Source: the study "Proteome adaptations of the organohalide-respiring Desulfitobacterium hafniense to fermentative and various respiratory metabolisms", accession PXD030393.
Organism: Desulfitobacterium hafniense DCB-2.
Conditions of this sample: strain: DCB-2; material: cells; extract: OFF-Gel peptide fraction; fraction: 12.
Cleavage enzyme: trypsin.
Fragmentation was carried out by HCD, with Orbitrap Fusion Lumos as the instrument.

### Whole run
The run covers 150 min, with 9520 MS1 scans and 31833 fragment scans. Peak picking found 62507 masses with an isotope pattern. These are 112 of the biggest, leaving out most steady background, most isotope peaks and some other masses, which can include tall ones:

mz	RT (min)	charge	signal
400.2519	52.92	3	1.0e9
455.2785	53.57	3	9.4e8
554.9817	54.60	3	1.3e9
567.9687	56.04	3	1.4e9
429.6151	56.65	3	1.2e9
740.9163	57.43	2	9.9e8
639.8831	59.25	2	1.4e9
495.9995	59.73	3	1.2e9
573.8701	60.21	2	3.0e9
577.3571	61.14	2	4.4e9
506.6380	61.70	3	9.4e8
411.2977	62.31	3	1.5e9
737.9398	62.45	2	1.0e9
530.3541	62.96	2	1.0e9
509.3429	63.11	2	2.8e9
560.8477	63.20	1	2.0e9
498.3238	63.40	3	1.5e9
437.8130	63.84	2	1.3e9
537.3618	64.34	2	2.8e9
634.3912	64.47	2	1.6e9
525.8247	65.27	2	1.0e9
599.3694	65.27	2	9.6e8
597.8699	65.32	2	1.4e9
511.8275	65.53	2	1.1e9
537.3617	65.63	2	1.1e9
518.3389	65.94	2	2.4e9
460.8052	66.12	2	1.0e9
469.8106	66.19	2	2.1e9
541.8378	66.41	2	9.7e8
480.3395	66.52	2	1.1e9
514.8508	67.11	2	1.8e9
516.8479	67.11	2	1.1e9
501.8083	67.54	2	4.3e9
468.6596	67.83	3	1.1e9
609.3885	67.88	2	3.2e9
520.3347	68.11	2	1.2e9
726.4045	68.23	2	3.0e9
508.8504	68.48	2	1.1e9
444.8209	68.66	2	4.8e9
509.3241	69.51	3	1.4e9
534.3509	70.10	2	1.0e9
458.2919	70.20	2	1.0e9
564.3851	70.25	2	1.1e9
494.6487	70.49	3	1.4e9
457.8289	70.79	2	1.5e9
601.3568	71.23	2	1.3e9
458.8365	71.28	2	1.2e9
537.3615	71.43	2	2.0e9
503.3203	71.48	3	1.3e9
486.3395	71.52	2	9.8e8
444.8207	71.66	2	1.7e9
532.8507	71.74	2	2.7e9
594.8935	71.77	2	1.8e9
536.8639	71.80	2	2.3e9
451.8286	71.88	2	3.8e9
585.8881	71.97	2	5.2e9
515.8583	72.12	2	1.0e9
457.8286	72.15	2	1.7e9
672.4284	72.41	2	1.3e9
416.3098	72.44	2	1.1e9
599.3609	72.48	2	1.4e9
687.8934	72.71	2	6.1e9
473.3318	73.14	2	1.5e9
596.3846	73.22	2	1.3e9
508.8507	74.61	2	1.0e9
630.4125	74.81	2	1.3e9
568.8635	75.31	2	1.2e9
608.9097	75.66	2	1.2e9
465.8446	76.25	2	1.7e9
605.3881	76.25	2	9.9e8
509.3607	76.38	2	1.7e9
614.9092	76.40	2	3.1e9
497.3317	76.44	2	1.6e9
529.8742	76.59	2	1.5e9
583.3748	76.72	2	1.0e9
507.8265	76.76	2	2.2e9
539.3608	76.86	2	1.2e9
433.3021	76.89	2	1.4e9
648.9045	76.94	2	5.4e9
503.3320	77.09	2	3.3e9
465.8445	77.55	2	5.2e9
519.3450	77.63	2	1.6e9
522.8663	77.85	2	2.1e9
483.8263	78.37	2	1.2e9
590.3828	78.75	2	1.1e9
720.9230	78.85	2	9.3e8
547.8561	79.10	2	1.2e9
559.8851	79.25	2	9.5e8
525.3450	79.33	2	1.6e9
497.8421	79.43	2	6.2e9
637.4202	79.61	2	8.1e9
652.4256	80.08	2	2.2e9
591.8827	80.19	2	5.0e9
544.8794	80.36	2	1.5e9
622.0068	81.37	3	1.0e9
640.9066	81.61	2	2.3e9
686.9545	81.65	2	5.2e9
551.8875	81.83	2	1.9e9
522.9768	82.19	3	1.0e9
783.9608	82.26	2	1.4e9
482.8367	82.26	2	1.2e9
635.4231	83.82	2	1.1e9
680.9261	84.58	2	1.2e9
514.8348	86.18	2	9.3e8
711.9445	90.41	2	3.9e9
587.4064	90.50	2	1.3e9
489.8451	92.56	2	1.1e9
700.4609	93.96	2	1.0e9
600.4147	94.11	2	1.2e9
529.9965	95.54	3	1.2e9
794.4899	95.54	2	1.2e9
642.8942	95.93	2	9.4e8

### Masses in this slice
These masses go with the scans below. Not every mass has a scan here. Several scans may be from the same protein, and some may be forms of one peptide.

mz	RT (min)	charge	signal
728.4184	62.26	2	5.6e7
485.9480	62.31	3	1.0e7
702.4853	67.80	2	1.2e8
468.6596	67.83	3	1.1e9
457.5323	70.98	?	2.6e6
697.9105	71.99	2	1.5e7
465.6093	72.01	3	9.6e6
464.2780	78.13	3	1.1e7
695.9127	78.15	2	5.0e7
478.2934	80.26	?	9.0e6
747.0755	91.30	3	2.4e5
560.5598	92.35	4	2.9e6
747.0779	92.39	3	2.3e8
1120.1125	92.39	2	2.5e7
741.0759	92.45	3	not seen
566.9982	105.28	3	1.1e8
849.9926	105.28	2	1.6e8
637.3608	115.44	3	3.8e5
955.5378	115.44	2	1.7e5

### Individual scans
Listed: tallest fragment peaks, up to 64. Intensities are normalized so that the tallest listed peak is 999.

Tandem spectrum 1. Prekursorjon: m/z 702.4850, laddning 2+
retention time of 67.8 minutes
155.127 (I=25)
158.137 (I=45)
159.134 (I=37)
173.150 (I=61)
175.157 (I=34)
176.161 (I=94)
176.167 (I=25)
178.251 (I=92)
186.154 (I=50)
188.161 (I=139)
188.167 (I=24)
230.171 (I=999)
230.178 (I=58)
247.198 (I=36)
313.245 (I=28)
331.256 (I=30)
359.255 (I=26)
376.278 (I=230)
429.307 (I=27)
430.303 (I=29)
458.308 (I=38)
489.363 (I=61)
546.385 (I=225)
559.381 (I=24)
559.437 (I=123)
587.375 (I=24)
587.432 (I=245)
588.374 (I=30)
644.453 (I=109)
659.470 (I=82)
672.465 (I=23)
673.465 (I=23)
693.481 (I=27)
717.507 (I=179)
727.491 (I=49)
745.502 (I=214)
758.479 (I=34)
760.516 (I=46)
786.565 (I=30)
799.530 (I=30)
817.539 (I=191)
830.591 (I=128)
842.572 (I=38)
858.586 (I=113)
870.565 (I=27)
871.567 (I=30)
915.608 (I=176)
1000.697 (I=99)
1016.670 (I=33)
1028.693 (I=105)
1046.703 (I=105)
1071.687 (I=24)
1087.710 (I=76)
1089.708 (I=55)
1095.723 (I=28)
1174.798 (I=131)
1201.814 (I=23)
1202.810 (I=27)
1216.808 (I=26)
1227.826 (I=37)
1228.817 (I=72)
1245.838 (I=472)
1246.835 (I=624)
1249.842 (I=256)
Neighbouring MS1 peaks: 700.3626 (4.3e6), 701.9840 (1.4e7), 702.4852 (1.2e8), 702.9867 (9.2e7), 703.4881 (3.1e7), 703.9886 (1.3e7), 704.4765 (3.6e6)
Suggested sequence: (tmt)-K(tmt)GTIGLK(tmt)
Confidence: 99%
Source protein: Elongation factor G (fusA, B8G1W3)
Peak annotations: 230.17 cleaved tag | 359.26 y1-NH3 | 376.28 y1 | 458.31 b5^2+ | 489.36 y2 | 546.39 y3 | 559.44 a1 | 587.43 b1 | 644.45 b2 | 659.47 y4 | 693.48 precursor-H2O^2+ | 717.51 a3 | 727.49 b3-H2O | 745.50 b3 | 760.52 y5 | 799.53 y6-H2O | 817.54 y6 | 830.59 a4 | 858.59 b4 | 915.61 b5 | 1000.70 a6 | 1028.69 b6

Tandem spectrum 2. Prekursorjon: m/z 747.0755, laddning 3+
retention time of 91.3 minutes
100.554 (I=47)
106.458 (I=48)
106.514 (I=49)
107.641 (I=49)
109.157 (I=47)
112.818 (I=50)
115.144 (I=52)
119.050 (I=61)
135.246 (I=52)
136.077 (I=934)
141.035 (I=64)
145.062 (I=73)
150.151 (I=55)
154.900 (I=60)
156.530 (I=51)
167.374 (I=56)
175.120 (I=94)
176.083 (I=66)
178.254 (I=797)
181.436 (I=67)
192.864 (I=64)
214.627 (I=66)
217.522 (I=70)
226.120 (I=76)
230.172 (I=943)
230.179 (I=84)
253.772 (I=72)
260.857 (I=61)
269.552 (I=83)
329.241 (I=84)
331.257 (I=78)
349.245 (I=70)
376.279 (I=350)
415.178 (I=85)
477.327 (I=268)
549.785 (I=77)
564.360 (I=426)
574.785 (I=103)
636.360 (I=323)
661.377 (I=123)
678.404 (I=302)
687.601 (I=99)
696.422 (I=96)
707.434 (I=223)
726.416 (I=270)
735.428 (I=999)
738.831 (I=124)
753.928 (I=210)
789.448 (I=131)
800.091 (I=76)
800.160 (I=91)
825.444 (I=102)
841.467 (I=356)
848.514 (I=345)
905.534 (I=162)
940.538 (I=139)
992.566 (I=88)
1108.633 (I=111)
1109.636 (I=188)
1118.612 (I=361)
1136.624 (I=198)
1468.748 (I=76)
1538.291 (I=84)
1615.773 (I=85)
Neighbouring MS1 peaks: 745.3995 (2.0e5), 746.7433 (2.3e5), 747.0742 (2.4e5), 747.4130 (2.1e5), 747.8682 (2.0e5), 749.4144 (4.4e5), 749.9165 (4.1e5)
Suggested sequence: (tmt)-VYSGVLGSGSYVYNSTK(tmt)
Confidence: 99%
Source protein: Elongation factor G (fusA, B8G1W3)
Peak annotations: 136.08 imm Y | 145.06 int(SG) | 230.17 cleaved tag | 329.24 b1 | 376.28 y1 | 477.33 y2 | 564.36 y3 | 636.36 b4 | 661.38 y4-NH3 | 678.40 y4 | 707.43 a5 | 735.43 b5 | 841.47 y5 | 848.51 b6 | 905.53 b7 | 940.54 y6 | 992.57 b8 | 1108.63 a10 | 1118.61 b10-H2O | 1136.62 b10

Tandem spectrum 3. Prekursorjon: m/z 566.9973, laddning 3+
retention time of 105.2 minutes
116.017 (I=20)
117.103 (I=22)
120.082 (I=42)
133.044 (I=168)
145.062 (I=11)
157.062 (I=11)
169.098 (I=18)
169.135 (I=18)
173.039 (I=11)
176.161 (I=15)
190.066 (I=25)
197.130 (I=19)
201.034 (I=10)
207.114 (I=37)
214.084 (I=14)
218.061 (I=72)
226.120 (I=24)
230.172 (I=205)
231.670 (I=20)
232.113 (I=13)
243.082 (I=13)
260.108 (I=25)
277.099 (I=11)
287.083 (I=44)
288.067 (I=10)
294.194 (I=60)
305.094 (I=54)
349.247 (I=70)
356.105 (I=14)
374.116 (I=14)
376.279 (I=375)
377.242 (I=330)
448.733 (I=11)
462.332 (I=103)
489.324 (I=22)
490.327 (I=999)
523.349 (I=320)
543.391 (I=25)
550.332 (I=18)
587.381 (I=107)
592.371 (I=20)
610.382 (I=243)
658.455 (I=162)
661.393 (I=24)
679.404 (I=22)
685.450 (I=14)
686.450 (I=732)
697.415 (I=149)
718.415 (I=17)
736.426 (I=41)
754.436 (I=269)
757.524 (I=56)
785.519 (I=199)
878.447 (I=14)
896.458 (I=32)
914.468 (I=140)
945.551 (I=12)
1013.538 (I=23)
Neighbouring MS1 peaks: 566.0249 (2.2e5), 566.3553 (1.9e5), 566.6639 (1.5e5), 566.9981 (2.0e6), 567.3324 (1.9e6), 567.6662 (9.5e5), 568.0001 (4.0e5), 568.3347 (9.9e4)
Suggested sequence: (tmt)-FIPVVC(cam)GSSFK(tmt)
Confidence: 99%
Source protein: Elongation factor G (fusA, B8G1W3)
Peak annotations: 120.08 imm F | 133.04 imm C(cam) | 145.06 int(GS) | 169.14 int(PV-CO) | 190.07 int(C(cam)G-CO) | 197.13 int(PV) | 218.06 int(C(cam)G) | 230.17 cleaved tag | 232.11 int(VC(cam)-CO) | 260.11 int(VC(cam)) | 287.08 int(C(cam)GS-H2O) | 305.09 int(C(cam)GS) | 349.25 a1 | 376.28 y1 | 377.24 b1 | 448.73 y6-H2O^2+ | 462.33 a2 | 490.33 b2 | 523.35 y2 | 587.38 b3 | 592.37 y3-H2O | 610.38 y3 | 658.46 a4 | 679.40 y4-H2O | 686.45 b4 | 697.42 y4 | 736.43 y5-H2O | 754.44 y5 | 757.52 a5 | 785.52 b5 | 896.46 y6-H2O | 914.47 y6 | 945.55 b6 | 1013.54 y7

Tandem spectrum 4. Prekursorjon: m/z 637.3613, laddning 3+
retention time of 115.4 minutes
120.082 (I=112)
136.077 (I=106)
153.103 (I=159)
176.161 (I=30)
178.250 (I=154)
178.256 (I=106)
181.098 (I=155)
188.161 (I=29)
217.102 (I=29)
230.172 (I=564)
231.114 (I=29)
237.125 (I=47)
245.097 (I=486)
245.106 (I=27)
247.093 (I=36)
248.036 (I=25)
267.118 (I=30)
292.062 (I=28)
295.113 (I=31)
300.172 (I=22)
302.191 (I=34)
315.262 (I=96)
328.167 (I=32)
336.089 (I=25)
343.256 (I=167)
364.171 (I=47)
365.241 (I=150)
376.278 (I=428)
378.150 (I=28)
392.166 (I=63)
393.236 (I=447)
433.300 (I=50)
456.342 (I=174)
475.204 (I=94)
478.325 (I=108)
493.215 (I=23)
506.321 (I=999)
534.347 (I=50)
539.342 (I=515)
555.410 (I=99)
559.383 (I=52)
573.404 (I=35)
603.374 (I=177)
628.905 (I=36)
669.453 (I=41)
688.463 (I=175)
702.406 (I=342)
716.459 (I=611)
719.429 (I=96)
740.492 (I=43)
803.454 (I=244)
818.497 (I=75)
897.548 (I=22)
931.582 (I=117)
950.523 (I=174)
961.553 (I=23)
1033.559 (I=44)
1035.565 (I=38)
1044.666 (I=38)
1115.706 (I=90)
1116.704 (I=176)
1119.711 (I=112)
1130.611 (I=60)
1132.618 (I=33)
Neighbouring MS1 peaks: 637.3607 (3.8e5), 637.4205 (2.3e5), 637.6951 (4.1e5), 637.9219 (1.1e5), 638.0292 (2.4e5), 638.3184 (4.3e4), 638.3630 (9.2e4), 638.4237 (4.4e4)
Suggested sequence: (tmt)-YIPIPM(ox)FTYYK(tmt)
Confidence: 85%
Also possible: (tmt)-YIPIP(ox)MFTYYK(tmt), 15%
Localization is not certain.
Source protein: DegT/DnrJ/EryC1/StrS aminotransferase (Dhaf_1037, B8FZM3)
Peak annotations for the leading candidate: 120.08 imm F | 136.08 imm Y | 217.10 int(PM(ox)-CO) | 230.17 cleaved tag | 245.10 int(PM(ox)) | 267.12 int(M(ox)F-CO) | 295.11 int(M(ox)F) | 365.24 a1 | 376.28 y1 | 392.17 int(PM(ox)F) | 393.24 b1 | 478.33 a2 | 493.22 int(PM(ox)FT) | 506.32 b2 | 539.34 y2 | 603.37 b3 | 688.46 a4 | 702.41 y3 | 716.46 b4 | 803.45 y4 | 950.52 y5 | 1033.56 y6-CH4SO | 1130.61 y7-CH4SO

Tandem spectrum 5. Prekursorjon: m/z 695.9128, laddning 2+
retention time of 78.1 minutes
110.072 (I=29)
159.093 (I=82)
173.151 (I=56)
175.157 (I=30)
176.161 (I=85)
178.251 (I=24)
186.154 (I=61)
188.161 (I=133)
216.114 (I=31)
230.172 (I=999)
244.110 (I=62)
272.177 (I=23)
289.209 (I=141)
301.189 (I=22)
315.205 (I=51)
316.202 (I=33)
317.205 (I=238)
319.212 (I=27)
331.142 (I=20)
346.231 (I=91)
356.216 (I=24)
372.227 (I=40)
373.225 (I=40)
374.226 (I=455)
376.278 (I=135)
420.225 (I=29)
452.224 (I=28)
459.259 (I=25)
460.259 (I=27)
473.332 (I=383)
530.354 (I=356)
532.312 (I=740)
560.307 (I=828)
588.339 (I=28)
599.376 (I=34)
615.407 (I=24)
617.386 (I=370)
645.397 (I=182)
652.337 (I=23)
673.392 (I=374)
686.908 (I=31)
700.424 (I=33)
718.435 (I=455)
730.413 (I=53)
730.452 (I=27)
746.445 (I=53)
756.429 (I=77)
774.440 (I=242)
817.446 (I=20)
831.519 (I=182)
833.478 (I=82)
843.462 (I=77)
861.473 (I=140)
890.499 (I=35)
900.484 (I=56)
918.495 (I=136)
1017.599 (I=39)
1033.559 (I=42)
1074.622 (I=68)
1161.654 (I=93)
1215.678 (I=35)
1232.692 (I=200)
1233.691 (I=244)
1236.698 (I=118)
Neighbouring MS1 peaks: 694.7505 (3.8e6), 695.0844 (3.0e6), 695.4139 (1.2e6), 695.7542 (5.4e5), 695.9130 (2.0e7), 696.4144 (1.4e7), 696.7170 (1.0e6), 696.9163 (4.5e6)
Suggested sequence: (tmt)-SGWITSGPK(tmt)
Confidence: 99%
Source protein: DegT/DnrJ/EryC1/StrS aminotransferase (Dhaf_1037, B8FZM3)
Peak annotations: 159.09 imm W | 216.11 int(GW-CO) | 230.17 cleaved tag | 244.11 int(GW) | 289.21 a1 | 317.21 b1 | 346.23 a2 | 356.22 b2-H2O | 374.23 b2 | 376.28 y1 | 473.33 y2 | 530.35 y3 | 532.31 a3 | 560.31 b3 | 599.38 y4-H2O | 617.39 y4 | 645.40 a4 | 673.39 b4 | 686.91 precursor-H2O^2+ | 700.42 y5-H2O | 718.44 y5 | 746.45 a5 | 756.43 b5-H2O | 774.44 b5 | 831.52 y6 | 833.48 a6 | 843.46 b6-H2O | 861.47 b6 | 890.50 a7 | 900.48 b7-H2O | 918.50 b7 | 1017.60 y7 | 1074.62 y8

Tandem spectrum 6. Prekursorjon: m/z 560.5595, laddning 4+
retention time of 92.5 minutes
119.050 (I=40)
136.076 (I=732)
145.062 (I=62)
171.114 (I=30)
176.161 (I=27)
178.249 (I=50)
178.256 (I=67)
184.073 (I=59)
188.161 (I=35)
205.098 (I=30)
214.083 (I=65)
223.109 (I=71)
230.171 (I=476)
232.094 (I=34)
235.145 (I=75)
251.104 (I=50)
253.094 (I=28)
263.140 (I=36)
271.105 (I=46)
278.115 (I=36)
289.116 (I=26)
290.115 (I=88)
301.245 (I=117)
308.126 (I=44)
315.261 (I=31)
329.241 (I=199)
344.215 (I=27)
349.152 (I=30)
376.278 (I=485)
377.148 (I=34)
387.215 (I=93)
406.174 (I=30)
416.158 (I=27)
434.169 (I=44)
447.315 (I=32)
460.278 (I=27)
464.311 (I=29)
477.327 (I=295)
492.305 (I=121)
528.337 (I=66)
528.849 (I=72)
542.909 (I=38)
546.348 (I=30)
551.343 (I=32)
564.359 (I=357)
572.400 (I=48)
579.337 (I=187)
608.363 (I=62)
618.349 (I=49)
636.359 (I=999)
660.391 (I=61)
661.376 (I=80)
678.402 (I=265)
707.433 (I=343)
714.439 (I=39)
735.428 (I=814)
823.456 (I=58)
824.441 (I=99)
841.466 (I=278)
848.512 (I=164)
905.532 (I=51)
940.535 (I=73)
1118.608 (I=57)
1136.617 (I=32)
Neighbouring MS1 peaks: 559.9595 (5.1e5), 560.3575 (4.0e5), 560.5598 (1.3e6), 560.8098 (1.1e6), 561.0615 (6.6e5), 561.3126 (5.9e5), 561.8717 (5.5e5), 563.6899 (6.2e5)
Same neutral mass as scan 2, in a different charge state. Shared peaks include scan 2's b7, b10, y1, y2, y3, y4, y5 and y6.
Suggested sequence: (tmt)-VYSGVLGSGSYVYNSTK(tmt)
Confidence: 99%
Source protein: Elongation factor G (fusA, B8G1W3)
Peak annotations: 136.08 imm Y | 145.06 int(SG) | 171.11 int(LG) | 214.08 int(SGS-H2O) | 223.11 int(YS-CO) | 230.17 cleaved tag | 232.09 int(SGS) | 235.15 int(YV-CO) | 251.10 int(YS) | 263.14 int(YV) | 278.12 int(YN) | 289.12 int(GSGS) | 290.12 int(YSG-H2O) | 301.25 a1 | 308.13 int(YSG) | 329.24 b1 | 376.28 y1 | 464.31 a2 | 477.33 y2 | 492.31 b2 | 546.35 y3-H2O | 551.34 a3 | 564.36 y3 | 579.34 b3 | 608.36 a4 | 618.35 b4-H2O | 636.36 b4 | 660.39 y4-H2O | 661.38 y4-NH3 | 678.40 y4 | 707.43 a5 | 735.43 b5 | 823.46 y5-H2O | 824.44 y5-NH3 | 841.47 y5 | 848.51 b6 | 905.53 b7 | 940.54 y6 | 1118.61 b10-H2O | 1136.62 b10

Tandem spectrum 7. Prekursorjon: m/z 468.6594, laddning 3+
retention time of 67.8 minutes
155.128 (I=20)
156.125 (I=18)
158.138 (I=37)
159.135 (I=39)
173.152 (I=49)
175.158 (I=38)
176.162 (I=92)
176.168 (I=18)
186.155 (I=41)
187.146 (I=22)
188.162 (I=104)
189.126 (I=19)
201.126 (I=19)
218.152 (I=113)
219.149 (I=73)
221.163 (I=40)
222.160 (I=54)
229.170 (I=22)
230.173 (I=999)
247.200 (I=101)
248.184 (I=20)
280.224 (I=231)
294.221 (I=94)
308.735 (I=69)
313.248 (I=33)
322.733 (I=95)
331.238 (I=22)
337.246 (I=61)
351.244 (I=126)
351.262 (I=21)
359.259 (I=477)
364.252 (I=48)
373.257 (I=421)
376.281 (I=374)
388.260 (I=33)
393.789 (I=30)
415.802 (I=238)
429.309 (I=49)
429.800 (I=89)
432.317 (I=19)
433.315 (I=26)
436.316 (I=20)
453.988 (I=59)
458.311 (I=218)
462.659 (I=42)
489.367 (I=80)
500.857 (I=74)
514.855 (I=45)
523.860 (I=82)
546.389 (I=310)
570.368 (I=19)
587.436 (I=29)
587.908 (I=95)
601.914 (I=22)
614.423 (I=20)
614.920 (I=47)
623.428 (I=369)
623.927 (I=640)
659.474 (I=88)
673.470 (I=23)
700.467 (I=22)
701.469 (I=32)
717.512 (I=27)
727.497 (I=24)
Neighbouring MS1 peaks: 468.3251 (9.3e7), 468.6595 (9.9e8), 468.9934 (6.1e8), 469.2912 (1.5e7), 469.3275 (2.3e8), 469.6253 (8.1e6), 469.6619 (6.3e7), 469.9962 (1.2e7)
The same neutral mass as scan 1, in a different charge state and at about the same time. Recurring here: scan 1's b1, b5^2+, y1, y2, y3 and y4.
Suggested sequence: (tmt)-K(tmt)GTIGLK(tmt)
Confidence: 99%
Source protein: Elongation factor G (fusA, B8G1W3)
Peak annotations: 230.17 cleaved tag | 294.22 b1^2+ | 322.73 b2^2+ | 364.25 b3-H2O^2+ | 373.26 b3^2+ | 376.28 y1 | 429.80 b4^2+ | 458.31 b5^2+ | 462.66 precursor-H2O^3+ | 489.37 y2 | 514.86 b6^2+ | 546.39 y3 | 587.44 b1 | 659.47 y4 | 717.51 a3 | 727.50 b3-H2O

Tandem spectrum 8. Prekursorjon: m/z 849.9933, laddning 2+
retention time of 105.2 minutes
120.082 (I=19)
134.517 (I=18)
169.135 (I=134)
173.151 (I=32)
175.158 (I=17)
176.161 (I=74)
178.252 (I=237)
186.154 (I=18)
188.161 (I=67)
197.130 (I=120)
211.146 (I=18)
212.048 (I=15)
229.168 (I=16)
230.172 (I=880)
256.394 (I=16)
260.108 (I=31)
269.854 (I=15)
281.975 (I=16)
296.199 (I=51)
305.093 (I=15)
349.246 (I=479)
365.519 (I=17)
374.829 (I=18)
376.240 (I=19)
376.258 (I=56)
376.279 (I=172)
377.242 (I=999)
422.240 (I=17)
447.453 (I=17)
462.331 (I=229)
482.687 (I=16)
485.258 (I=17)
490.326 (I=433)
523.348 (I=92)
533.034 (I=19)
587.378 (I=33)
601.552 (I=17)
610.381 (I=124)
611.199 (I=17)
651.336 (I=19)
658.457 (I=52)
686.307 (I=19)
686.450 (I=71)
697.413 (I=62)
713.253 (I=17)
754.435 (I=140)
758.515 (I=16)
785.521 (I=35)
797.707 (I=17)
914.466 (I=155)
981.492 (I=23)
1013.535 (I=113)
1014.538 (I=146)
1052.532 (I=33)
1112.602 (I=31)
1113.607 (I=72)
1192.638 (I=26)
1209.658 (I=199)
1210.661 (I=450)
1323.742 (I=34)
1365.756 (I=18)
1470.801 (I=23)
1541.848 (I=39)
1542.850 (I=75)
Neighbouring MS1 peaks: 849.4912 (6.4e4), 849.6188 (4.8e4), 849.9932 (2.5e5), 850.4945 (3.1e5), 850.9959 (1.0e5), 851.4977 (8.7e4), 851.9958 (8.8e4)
Same neutral mass as scan 3, in a different charge state and at about the same time. The peaks in common include that scan's b5, y1, y2, y3, y4, y5, y6 and y7.
Suggested sequence: (tmt)-FIPVVC(cam)GSSFK(tmt)
Confidence: 99%
Source protein: Elongation factor G (fusA, B8G1W3)
Peak annotations: 120.08 imm F | 169.14 int(PV-CO) | 197.13 int(PV) | 211.15 int(IP) | 230.17 cleaved tag | 260.11 int(VC(cam)) | 296.20 int(PVV) | 305.09 int(C(cam)GS) | 349.25 a1 | 376.28 y1 | 377.24 b1 | 462.33 a2 | 490.33 b2 | 523.35 y2 | 587.38 b3 | 610.38 y3 | 658.46 a4 | 686.45 b4 | 697.41 y4 | 754.44 y5 | 785.52 b5 | 914.47 y6 | 1013.54 y7 | 1112.60 y8 | 1192.64 y9-NH3 | 1209.66 y9

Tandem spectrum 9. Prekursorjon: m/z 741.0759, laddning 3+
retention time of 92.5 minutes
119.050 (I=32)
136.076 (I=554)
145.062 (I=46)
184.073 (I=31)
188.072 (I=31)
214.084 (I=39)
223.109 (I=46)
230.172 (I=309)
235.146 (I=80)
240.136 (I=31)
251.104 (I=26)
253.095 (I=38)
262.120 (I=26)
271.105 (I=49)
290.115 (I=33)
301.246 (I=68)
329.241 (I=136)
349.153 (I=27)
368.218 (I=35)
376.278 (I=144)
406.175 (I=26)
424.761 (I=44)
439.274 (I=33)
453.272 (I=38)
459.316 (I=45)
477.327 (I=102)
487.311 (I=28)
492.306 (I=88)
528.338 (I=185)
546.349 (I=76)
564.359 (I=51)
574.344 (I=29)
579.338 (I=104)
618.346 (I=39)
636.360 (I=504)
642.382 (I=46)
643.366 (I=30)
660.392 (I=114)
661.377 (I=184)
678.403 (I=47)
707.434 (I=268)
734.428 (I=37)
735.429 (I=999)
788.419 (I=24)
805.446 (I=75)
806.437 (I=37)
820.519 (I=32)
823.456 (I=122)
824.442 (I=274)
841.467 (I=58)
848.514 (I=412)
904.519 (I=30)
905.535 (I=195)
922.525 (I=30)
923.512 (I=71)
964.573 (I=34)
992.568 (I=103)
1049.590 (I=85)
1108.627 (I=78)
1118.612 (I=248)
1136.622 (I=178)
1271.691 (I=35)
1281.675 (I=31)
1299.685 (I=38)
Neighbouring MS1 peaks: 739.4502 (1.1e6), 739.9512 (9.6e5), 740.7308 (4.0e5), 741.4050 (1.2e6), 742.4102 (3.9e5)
Suggested sequence: unassigned

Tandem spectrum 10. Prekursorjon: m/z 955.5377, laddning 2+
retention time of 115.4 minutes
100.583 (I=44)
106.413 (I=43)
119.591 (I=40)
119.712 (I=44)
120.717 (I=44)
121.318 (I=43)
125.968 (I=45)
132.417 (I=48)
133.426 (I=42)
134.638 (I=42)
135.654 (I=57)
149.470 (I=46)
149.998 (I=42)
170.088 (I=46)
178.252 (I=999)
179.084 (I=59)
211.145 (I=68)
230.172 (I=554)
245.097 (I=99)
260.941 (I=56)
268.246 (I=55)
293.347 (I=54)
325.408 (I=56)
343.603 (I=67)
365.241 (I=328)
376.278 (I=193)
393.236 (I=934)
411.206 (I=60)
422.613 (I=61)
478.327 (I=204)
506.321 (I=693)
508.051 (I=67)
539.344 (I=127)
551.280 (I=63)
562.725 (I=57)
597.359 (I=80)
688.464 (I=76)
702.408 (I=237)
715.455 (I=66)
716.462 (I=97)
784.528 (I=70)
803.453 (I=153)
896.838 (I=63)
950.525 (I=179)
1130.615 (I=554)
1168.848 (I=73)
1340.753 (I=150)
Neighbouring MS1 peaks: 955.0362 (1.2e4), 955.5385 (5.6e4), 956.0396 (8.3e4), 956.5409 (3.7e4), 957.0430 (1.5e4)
The same neutral mass as scan 4, in a different charge state and at about the same time. Recurring here: scan 4's b1, b2, b4, y1, y2, y3, y4 and y5.
Suggested sequence: (tmt)-YIPIPM(ox)FTYYK(tmt)
Confidence: 85%
Also possible: (tmt)-YIPIP(ox)MFTYYK(tmt), 10%
Localization is not certain.
Source protein: DegT/DnrJ/EryC1/StrS aminotransferase (Dhaf_1037, B8FZM3)
Peak annotations for the leading candidate: 211.15 int(IP) | 230.17 cleaved tag | 245.10 int(PM(ox)) | 365.24 a1 | 376.28 y1 | 393.24 b1 | 478.33 a2 | 506.32 b2 | 539.34 y2 | 688.46 a4 | 702.41 y3 | 716.46 b4 | 803.45 y4 | 950.53 y5 | 1130.62 y7-CH4SO | 1340.75 y9-CH4SO

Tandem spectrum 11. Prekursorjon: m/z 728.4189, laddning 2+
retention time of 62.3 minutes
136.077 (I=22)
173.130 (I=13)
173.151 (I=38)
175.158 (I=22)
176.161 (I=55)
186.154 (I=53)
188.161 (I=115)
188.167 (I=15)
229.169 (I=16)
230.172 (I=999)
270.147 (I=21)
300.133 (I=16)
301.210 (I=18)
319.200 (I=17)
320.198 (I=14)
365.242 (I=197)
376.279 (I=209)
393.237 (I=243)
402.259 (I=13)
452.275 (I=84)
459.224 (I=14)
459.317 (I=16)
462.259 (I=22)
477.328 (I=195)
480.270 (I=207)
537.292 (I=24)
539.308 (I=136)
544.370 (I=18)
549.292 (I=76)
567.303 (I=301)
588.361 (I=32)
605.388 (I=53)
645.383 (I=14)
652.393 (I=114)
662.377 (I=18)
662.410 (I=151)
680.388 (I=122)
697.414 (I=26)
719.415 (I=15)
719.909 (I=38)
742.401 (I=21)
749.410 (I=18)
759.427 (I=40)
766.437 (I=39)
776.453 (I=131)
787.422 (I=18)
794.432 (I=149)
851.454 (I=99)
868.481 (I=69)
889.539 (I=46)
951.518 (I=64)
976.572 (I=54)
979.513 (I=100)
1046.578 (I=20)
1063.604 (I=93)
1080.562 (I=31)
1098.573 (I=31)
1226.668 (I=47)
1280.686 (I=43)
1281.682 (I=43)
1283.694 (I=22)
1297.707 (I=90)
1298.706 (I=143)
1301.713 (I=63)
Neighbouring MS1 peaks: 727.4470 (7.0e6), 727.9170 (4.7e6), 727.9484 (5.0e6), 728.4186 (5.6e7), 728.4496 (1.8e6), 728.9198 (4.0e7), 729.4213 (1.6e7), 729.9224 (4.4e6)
Suggested sequence: (tmt)-YSSLNGQTK(tmt)
Confidence: 99%
Source protein: DegT/DnrJ/EryC1/StrS aminotransferase (Dhaf_1037, B8FZM3)
Peak annotations: 136.08 imm Y | 230.17 cleaved tag | 300.13 int(NGQ) | 365.24 a1 | 376.28 y1 | 393.24 b1 | 452.28 a2 | 459.32 y2-H2O | 462.26 b2-H2O | 477.33 y2 | 480.27 b2 | 539.31 a3 | 549.29 b3-H2O | 567.30 b3 | 588.36 y3-NH3 | 605.39 y3 | 645.38 y4-NH3 | 652.39 a4 | 662.38 b4-H2O | 662.41 y4 | 680.39 b4 | 719.42 precursor-H2O^2+ | 719.91 precursor-NH3^2+ | 759.43 y5-NH3 | 766.44 a5 | 776.45 y5 | 794.43 b5 | 851.45 b6 | 889.54 y6 | 951.52 a7 | 976.57 y7 | 979.51 b7 | 1046.58 y8-NH3 | 1063.60 y8 | 1080.56 b8

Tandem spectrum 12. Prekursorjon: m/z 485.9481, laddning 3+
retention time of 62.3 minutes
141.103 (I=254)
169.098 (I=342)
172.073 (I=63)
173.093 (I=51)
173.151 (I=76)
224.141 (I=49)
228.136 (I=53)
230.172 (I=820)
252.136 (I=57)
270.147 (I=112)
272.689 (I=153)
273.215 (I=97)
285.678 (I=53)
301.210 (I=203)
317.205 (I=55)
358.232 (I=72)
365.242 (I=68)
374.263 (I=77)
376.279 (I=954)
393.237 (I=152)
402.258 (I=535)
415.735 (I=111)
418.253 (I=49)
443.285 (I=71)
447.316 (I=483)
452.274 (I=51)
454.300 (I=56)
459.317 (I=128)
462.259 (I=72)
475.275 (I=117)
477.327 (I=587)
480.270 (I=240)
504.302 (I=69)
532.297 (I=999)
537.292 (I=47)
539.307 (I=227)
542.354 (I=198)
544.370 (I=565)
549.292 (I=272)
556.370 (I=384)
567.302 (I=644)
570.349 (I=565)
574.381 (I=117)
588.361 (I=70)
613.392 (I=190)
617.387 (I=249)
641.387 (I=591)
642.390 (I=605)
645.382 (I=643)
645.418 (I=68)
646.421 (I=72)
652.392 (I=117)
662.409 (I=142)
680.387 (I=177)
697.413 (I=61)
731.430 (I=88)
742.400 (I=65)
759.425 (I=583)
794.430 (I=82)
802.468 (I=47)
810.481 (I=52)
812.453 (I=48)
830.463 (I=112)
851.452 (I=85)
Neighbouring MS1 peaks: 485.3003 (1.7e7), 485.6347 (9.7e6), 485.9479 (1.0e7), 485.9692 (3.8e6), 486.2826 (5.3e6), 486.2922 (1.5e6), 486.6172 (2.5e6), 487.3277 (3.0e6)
The same neutral mass as scan 11, in a different charge state and at about the same time. Recurring here: that scan's b2, b3, b4, b5, b6, y1, y2 and y4.
Suggested sequence: (tmt)-YSSLNGQTK(tmt)
Confidence: 99%
Source protein: DegT/DnrJ/EryC1/StrS aminotransferase (Dhaf_1037, B8FZM3)
Peak annotations: 172.07 int(NG) | 228.14 int(LN) | 230.17 cleaved tag | 365.24 a1 | 376.28 y1 | 393.24 b1 | 452.27 a2 | 459.32 y2-H2O | 462.26 b2-H2O | 477.33 y2 | 480.27 b2 | 539.31 a3 | 549.29 b3-H2O | 567.30 b3 | 588.36 y3-NH3 | 645.38 y4-NH3 | 652.39 a4 | 662.41 y4 | 680.39 b4 | 759.43 y5-NH3 | 794.43 b5 | 851.45 b6

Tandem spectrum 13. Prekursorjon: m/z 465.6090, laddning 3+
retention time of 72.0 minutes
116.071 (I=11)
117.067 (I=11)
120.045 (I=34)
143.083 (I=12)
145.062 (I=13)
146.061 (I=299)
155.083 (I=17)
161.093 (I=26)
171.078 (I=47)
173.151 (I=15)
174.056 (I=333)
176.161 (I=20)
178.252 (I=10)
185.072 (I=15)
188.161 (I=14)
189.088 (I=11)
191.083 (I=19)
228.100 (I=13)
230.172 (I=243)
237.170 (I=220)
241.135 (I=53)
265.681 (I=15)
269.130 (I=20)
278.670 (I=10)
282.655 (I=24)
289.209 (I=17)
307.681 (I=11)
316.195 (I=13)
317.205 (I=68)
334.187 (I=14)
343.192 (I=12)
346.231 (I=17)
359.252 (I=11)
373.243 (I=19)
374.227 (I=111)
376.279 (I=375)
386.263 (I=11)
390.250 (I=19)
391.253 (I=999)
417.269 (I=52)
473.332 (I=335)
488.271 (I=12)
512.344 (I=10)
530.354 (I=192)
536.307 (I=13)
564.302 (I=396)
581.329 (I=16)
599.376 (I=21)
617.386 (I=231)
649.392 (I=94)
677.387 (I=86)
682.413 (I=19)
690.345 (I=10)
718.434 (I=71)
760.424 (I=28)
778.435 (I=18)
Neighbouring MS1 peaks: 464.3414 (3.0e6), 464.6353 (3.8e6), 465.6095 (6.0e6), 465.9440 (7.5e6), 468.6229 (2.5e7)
Compared with scan 5, this peptide measures about 3.99 Da heavier. Recurring here: scan 5's b1, b2, y1, y2, y3, y4 and y5. Shifted by that mass: that scan's b3 to 564.30, b4 to 677.39, b5 to 778.44.
Suggested sequence: (tmt)-SGW(kyn)ITSGPK(tmt)
Confidence: 90%
Source protein: DegT/DnrJ/EryC1/StrS aminotransferase (Dhaf_1037, B8FZM3)
Peak annotations: 117.07 int(SG-CO) | 145.06 int(SG) | 155.08 int(GP) | 161.09 int(TS-CO) | 171.08 int(TS-H2O) | 189.09 int(TS) | 230.17 cleaved tag | 237.17 y2^2+ | 265.68 y3^2+ | 289.21 a1 | 317.21 b1 | 346.23 a2 | 359.25 y1-NH3 | 374.23 b2 | 376.28 y1 | 473.33 y2 | 512.34 y3-H2O | 530.35 y3 | 536.31 a3 | 564.30 b3 | 599.38 y4-H2O | 617.39 y4 | 649.39 a4 | 677.39 b4 | 718.43 y5 | 760.42 b5-H2O | 778.44 b5

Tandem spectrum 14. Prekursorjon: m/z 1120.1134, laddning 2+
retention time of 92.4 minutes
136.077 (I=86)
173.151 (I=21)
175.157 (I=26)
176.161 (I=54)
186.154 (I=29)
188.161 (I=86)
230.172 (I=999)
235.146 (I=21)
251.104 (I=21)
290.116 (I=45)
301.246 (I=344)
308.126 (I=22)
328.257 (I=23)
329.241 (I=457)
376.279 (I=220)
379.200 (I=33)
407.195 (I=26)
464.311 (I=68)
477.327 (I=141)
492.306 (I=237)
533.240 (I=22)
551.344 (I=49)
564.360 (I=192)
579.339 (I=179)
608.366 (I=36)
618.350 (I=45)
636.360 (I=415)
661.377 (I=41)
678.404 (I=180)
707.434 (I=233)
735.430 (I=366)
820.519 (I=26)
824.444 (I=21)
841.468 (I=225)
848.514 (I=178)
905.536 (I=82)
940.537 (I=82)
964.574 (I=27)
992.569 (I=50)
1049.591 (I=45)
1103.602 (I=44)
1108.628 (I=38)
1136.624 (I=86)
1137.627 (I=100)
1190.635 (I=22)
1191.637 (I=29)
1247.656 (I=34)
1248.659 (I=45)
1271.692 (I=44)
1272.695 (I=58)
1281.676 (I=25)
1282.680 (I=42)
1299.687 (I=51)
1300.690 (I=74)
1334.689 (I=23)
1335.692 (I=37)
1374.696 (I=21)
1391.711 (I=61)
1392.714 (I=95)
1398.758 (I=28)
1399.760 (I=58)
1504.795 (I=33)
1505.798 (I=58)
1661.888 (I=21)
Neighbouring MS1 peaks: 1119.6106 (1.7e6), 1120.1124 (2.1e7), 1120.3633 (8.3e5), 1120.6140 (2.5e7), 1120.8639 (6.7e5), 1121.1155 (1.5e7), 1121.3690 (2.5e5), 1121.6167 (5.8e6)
Same neutral mass as scan 6, at another charge and at about the same time. Recurring here: that scan's b7, b10, y1, y2, y3, y4, y5 and y6.
Suggested sequence: (tmt)-VYSGVLGSGSYVYNSTK(tmt)
Confidence: 99%
Source protein: Elongation factor G (fusA, B8G1W3)
Peak annotations: 136.08 imm Y | 230.17 cleaved tag | 251.10 int(YS) | 290.12 int(YSG-H2O) | 301.25 a1 | 308.13 int(YSG) | 329.24 b1 | 376.28 y1 | 407.20 int(YSGV) | 464.31 a2 | 477.33 y2 | 492.31 b2 | 551.34 a3 | 564.36 y3 | 579.34 b3 | 608.37 a4 | 618.35 b4-H2O | 636.36 b4 | 661.38 y4-NH3 | 678.40 y4 | 707.43 a5 | 735.43 b5 | 820.52 a6 | 824.44 y5-NH3 | 841.47 y5 | 848.51 b6 | 905.54 b7 | 940.54 y6 | 964.57 a8 | 992.57 b8 | 1049.59 b9 | 1103.60 y7 | 1108.63 a10 | 1136.62 b10 | 1137.63 b10 13C | 1190.64 y8 | 1191.64 y8 13C | 1247.66 y9 | 1248.66 y9 13C | 1271.69 a11 | 1272.70 a11 13C | 1281.68 b11-H2O | 1299.69 b11 | 1300.69 b11 13C | 1334.69 y10 | 1374.70 y11-NH3 | 1391.71 y11 | 1392.71 y11 13C | 1398.76 b12 | 1504.80 y12 | 1505.80 y12 13C

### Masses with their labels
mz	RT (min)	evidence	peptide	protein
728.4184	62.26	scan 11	(tmt)-YSSLNGQTK(tmt)	DegT/DnrJ/EryC1/StrS aminotransferase (B8FZM3)
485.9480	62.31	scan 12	(tmt)-YSSLNGQTK(tmt)	DegT/DnrJ/EryC1/StrS aminotransferase (B8FZM3)
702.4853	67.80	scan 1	(tmt)-K(tmt)GTIGLK(tmt)	fusA
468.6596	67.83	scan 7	(tmt)-K(tmt)GTIGLK(tmt)	fusA
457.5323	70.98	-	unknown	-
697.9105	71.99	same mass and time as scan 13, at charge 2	(tmt)-SGW(kyn)ITSGPK(tmt)	DegT/DnrJ/EryC1/StrS aminotransferase (B8FZM3)
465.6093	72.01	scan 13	(tmt)-SGW(kyn)ITSGPK(tmt)	DegT/DnrJ/EryC1/StrS aminotransferase (B8FZM3)
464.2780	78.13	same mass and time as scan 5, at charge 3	(tmt)-SGWITSGPK(tmt)	DegT/DnrJ/EryC1/StrS aminotransferase (B8FZM3)
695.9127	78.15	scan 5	(tmt)-SGWITSGPK(tmt)	DegT/DnrJ/EryC1/StrS aminotransferase (B8FZM3)
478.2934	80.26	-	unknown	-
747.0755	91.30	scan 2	(tmt)-VYSGVLGSGSYVYNSTK(tmt)	fusA
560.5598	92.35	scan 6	(tmt)-VYSGVLGSGSYVYNSTK(tmt)	fusA
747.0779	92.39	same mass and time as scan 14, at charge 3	(tmt)-VYSGVLGSGSYVYNSTK(tmt)	fusA
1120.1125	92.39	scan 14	(tmt)-VYSGVLGSGSYVYNSTK(tmt)	fusA
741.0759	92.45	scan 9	unknown	-
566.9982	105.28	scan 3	(tmt)-FIPVVC(cam)GSSFK(tmt)	fusA
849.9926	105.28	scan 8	(tmt)-FIPVVC(cam)GSSFK(tmt)	fusA
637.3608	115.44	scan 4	(tmt)-YIPIPM(ox)FTYYK(tmt) (site uncertain)	DegT/DnrJ/EryC1/StrS aminotransferase (B8FZM3)
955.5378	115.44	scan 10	(tmt)-YIPIPM(ox)FTYYK(tmt) (site uncertain)	DegT/DnrJ/EryC1/StrS aminotransferase (B8FZM3)

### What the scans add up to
- Scans 1, 2, 3, 6, 7, 8 and 14: 3 peptides of Elongation factor G (fusA, B8G1W3). These scans cover residues 246-263 and 329-345 of its 692 residues.
- Scans 4, 5, 10, 11, 12 and 13: 3 peptides of DegT/DnrJ/EryC1/StrS aminotransferase (Dhaf_1037, B8FZM3). These scans cover residues 27-35, 212-220 and 330-340 of its 389 residues.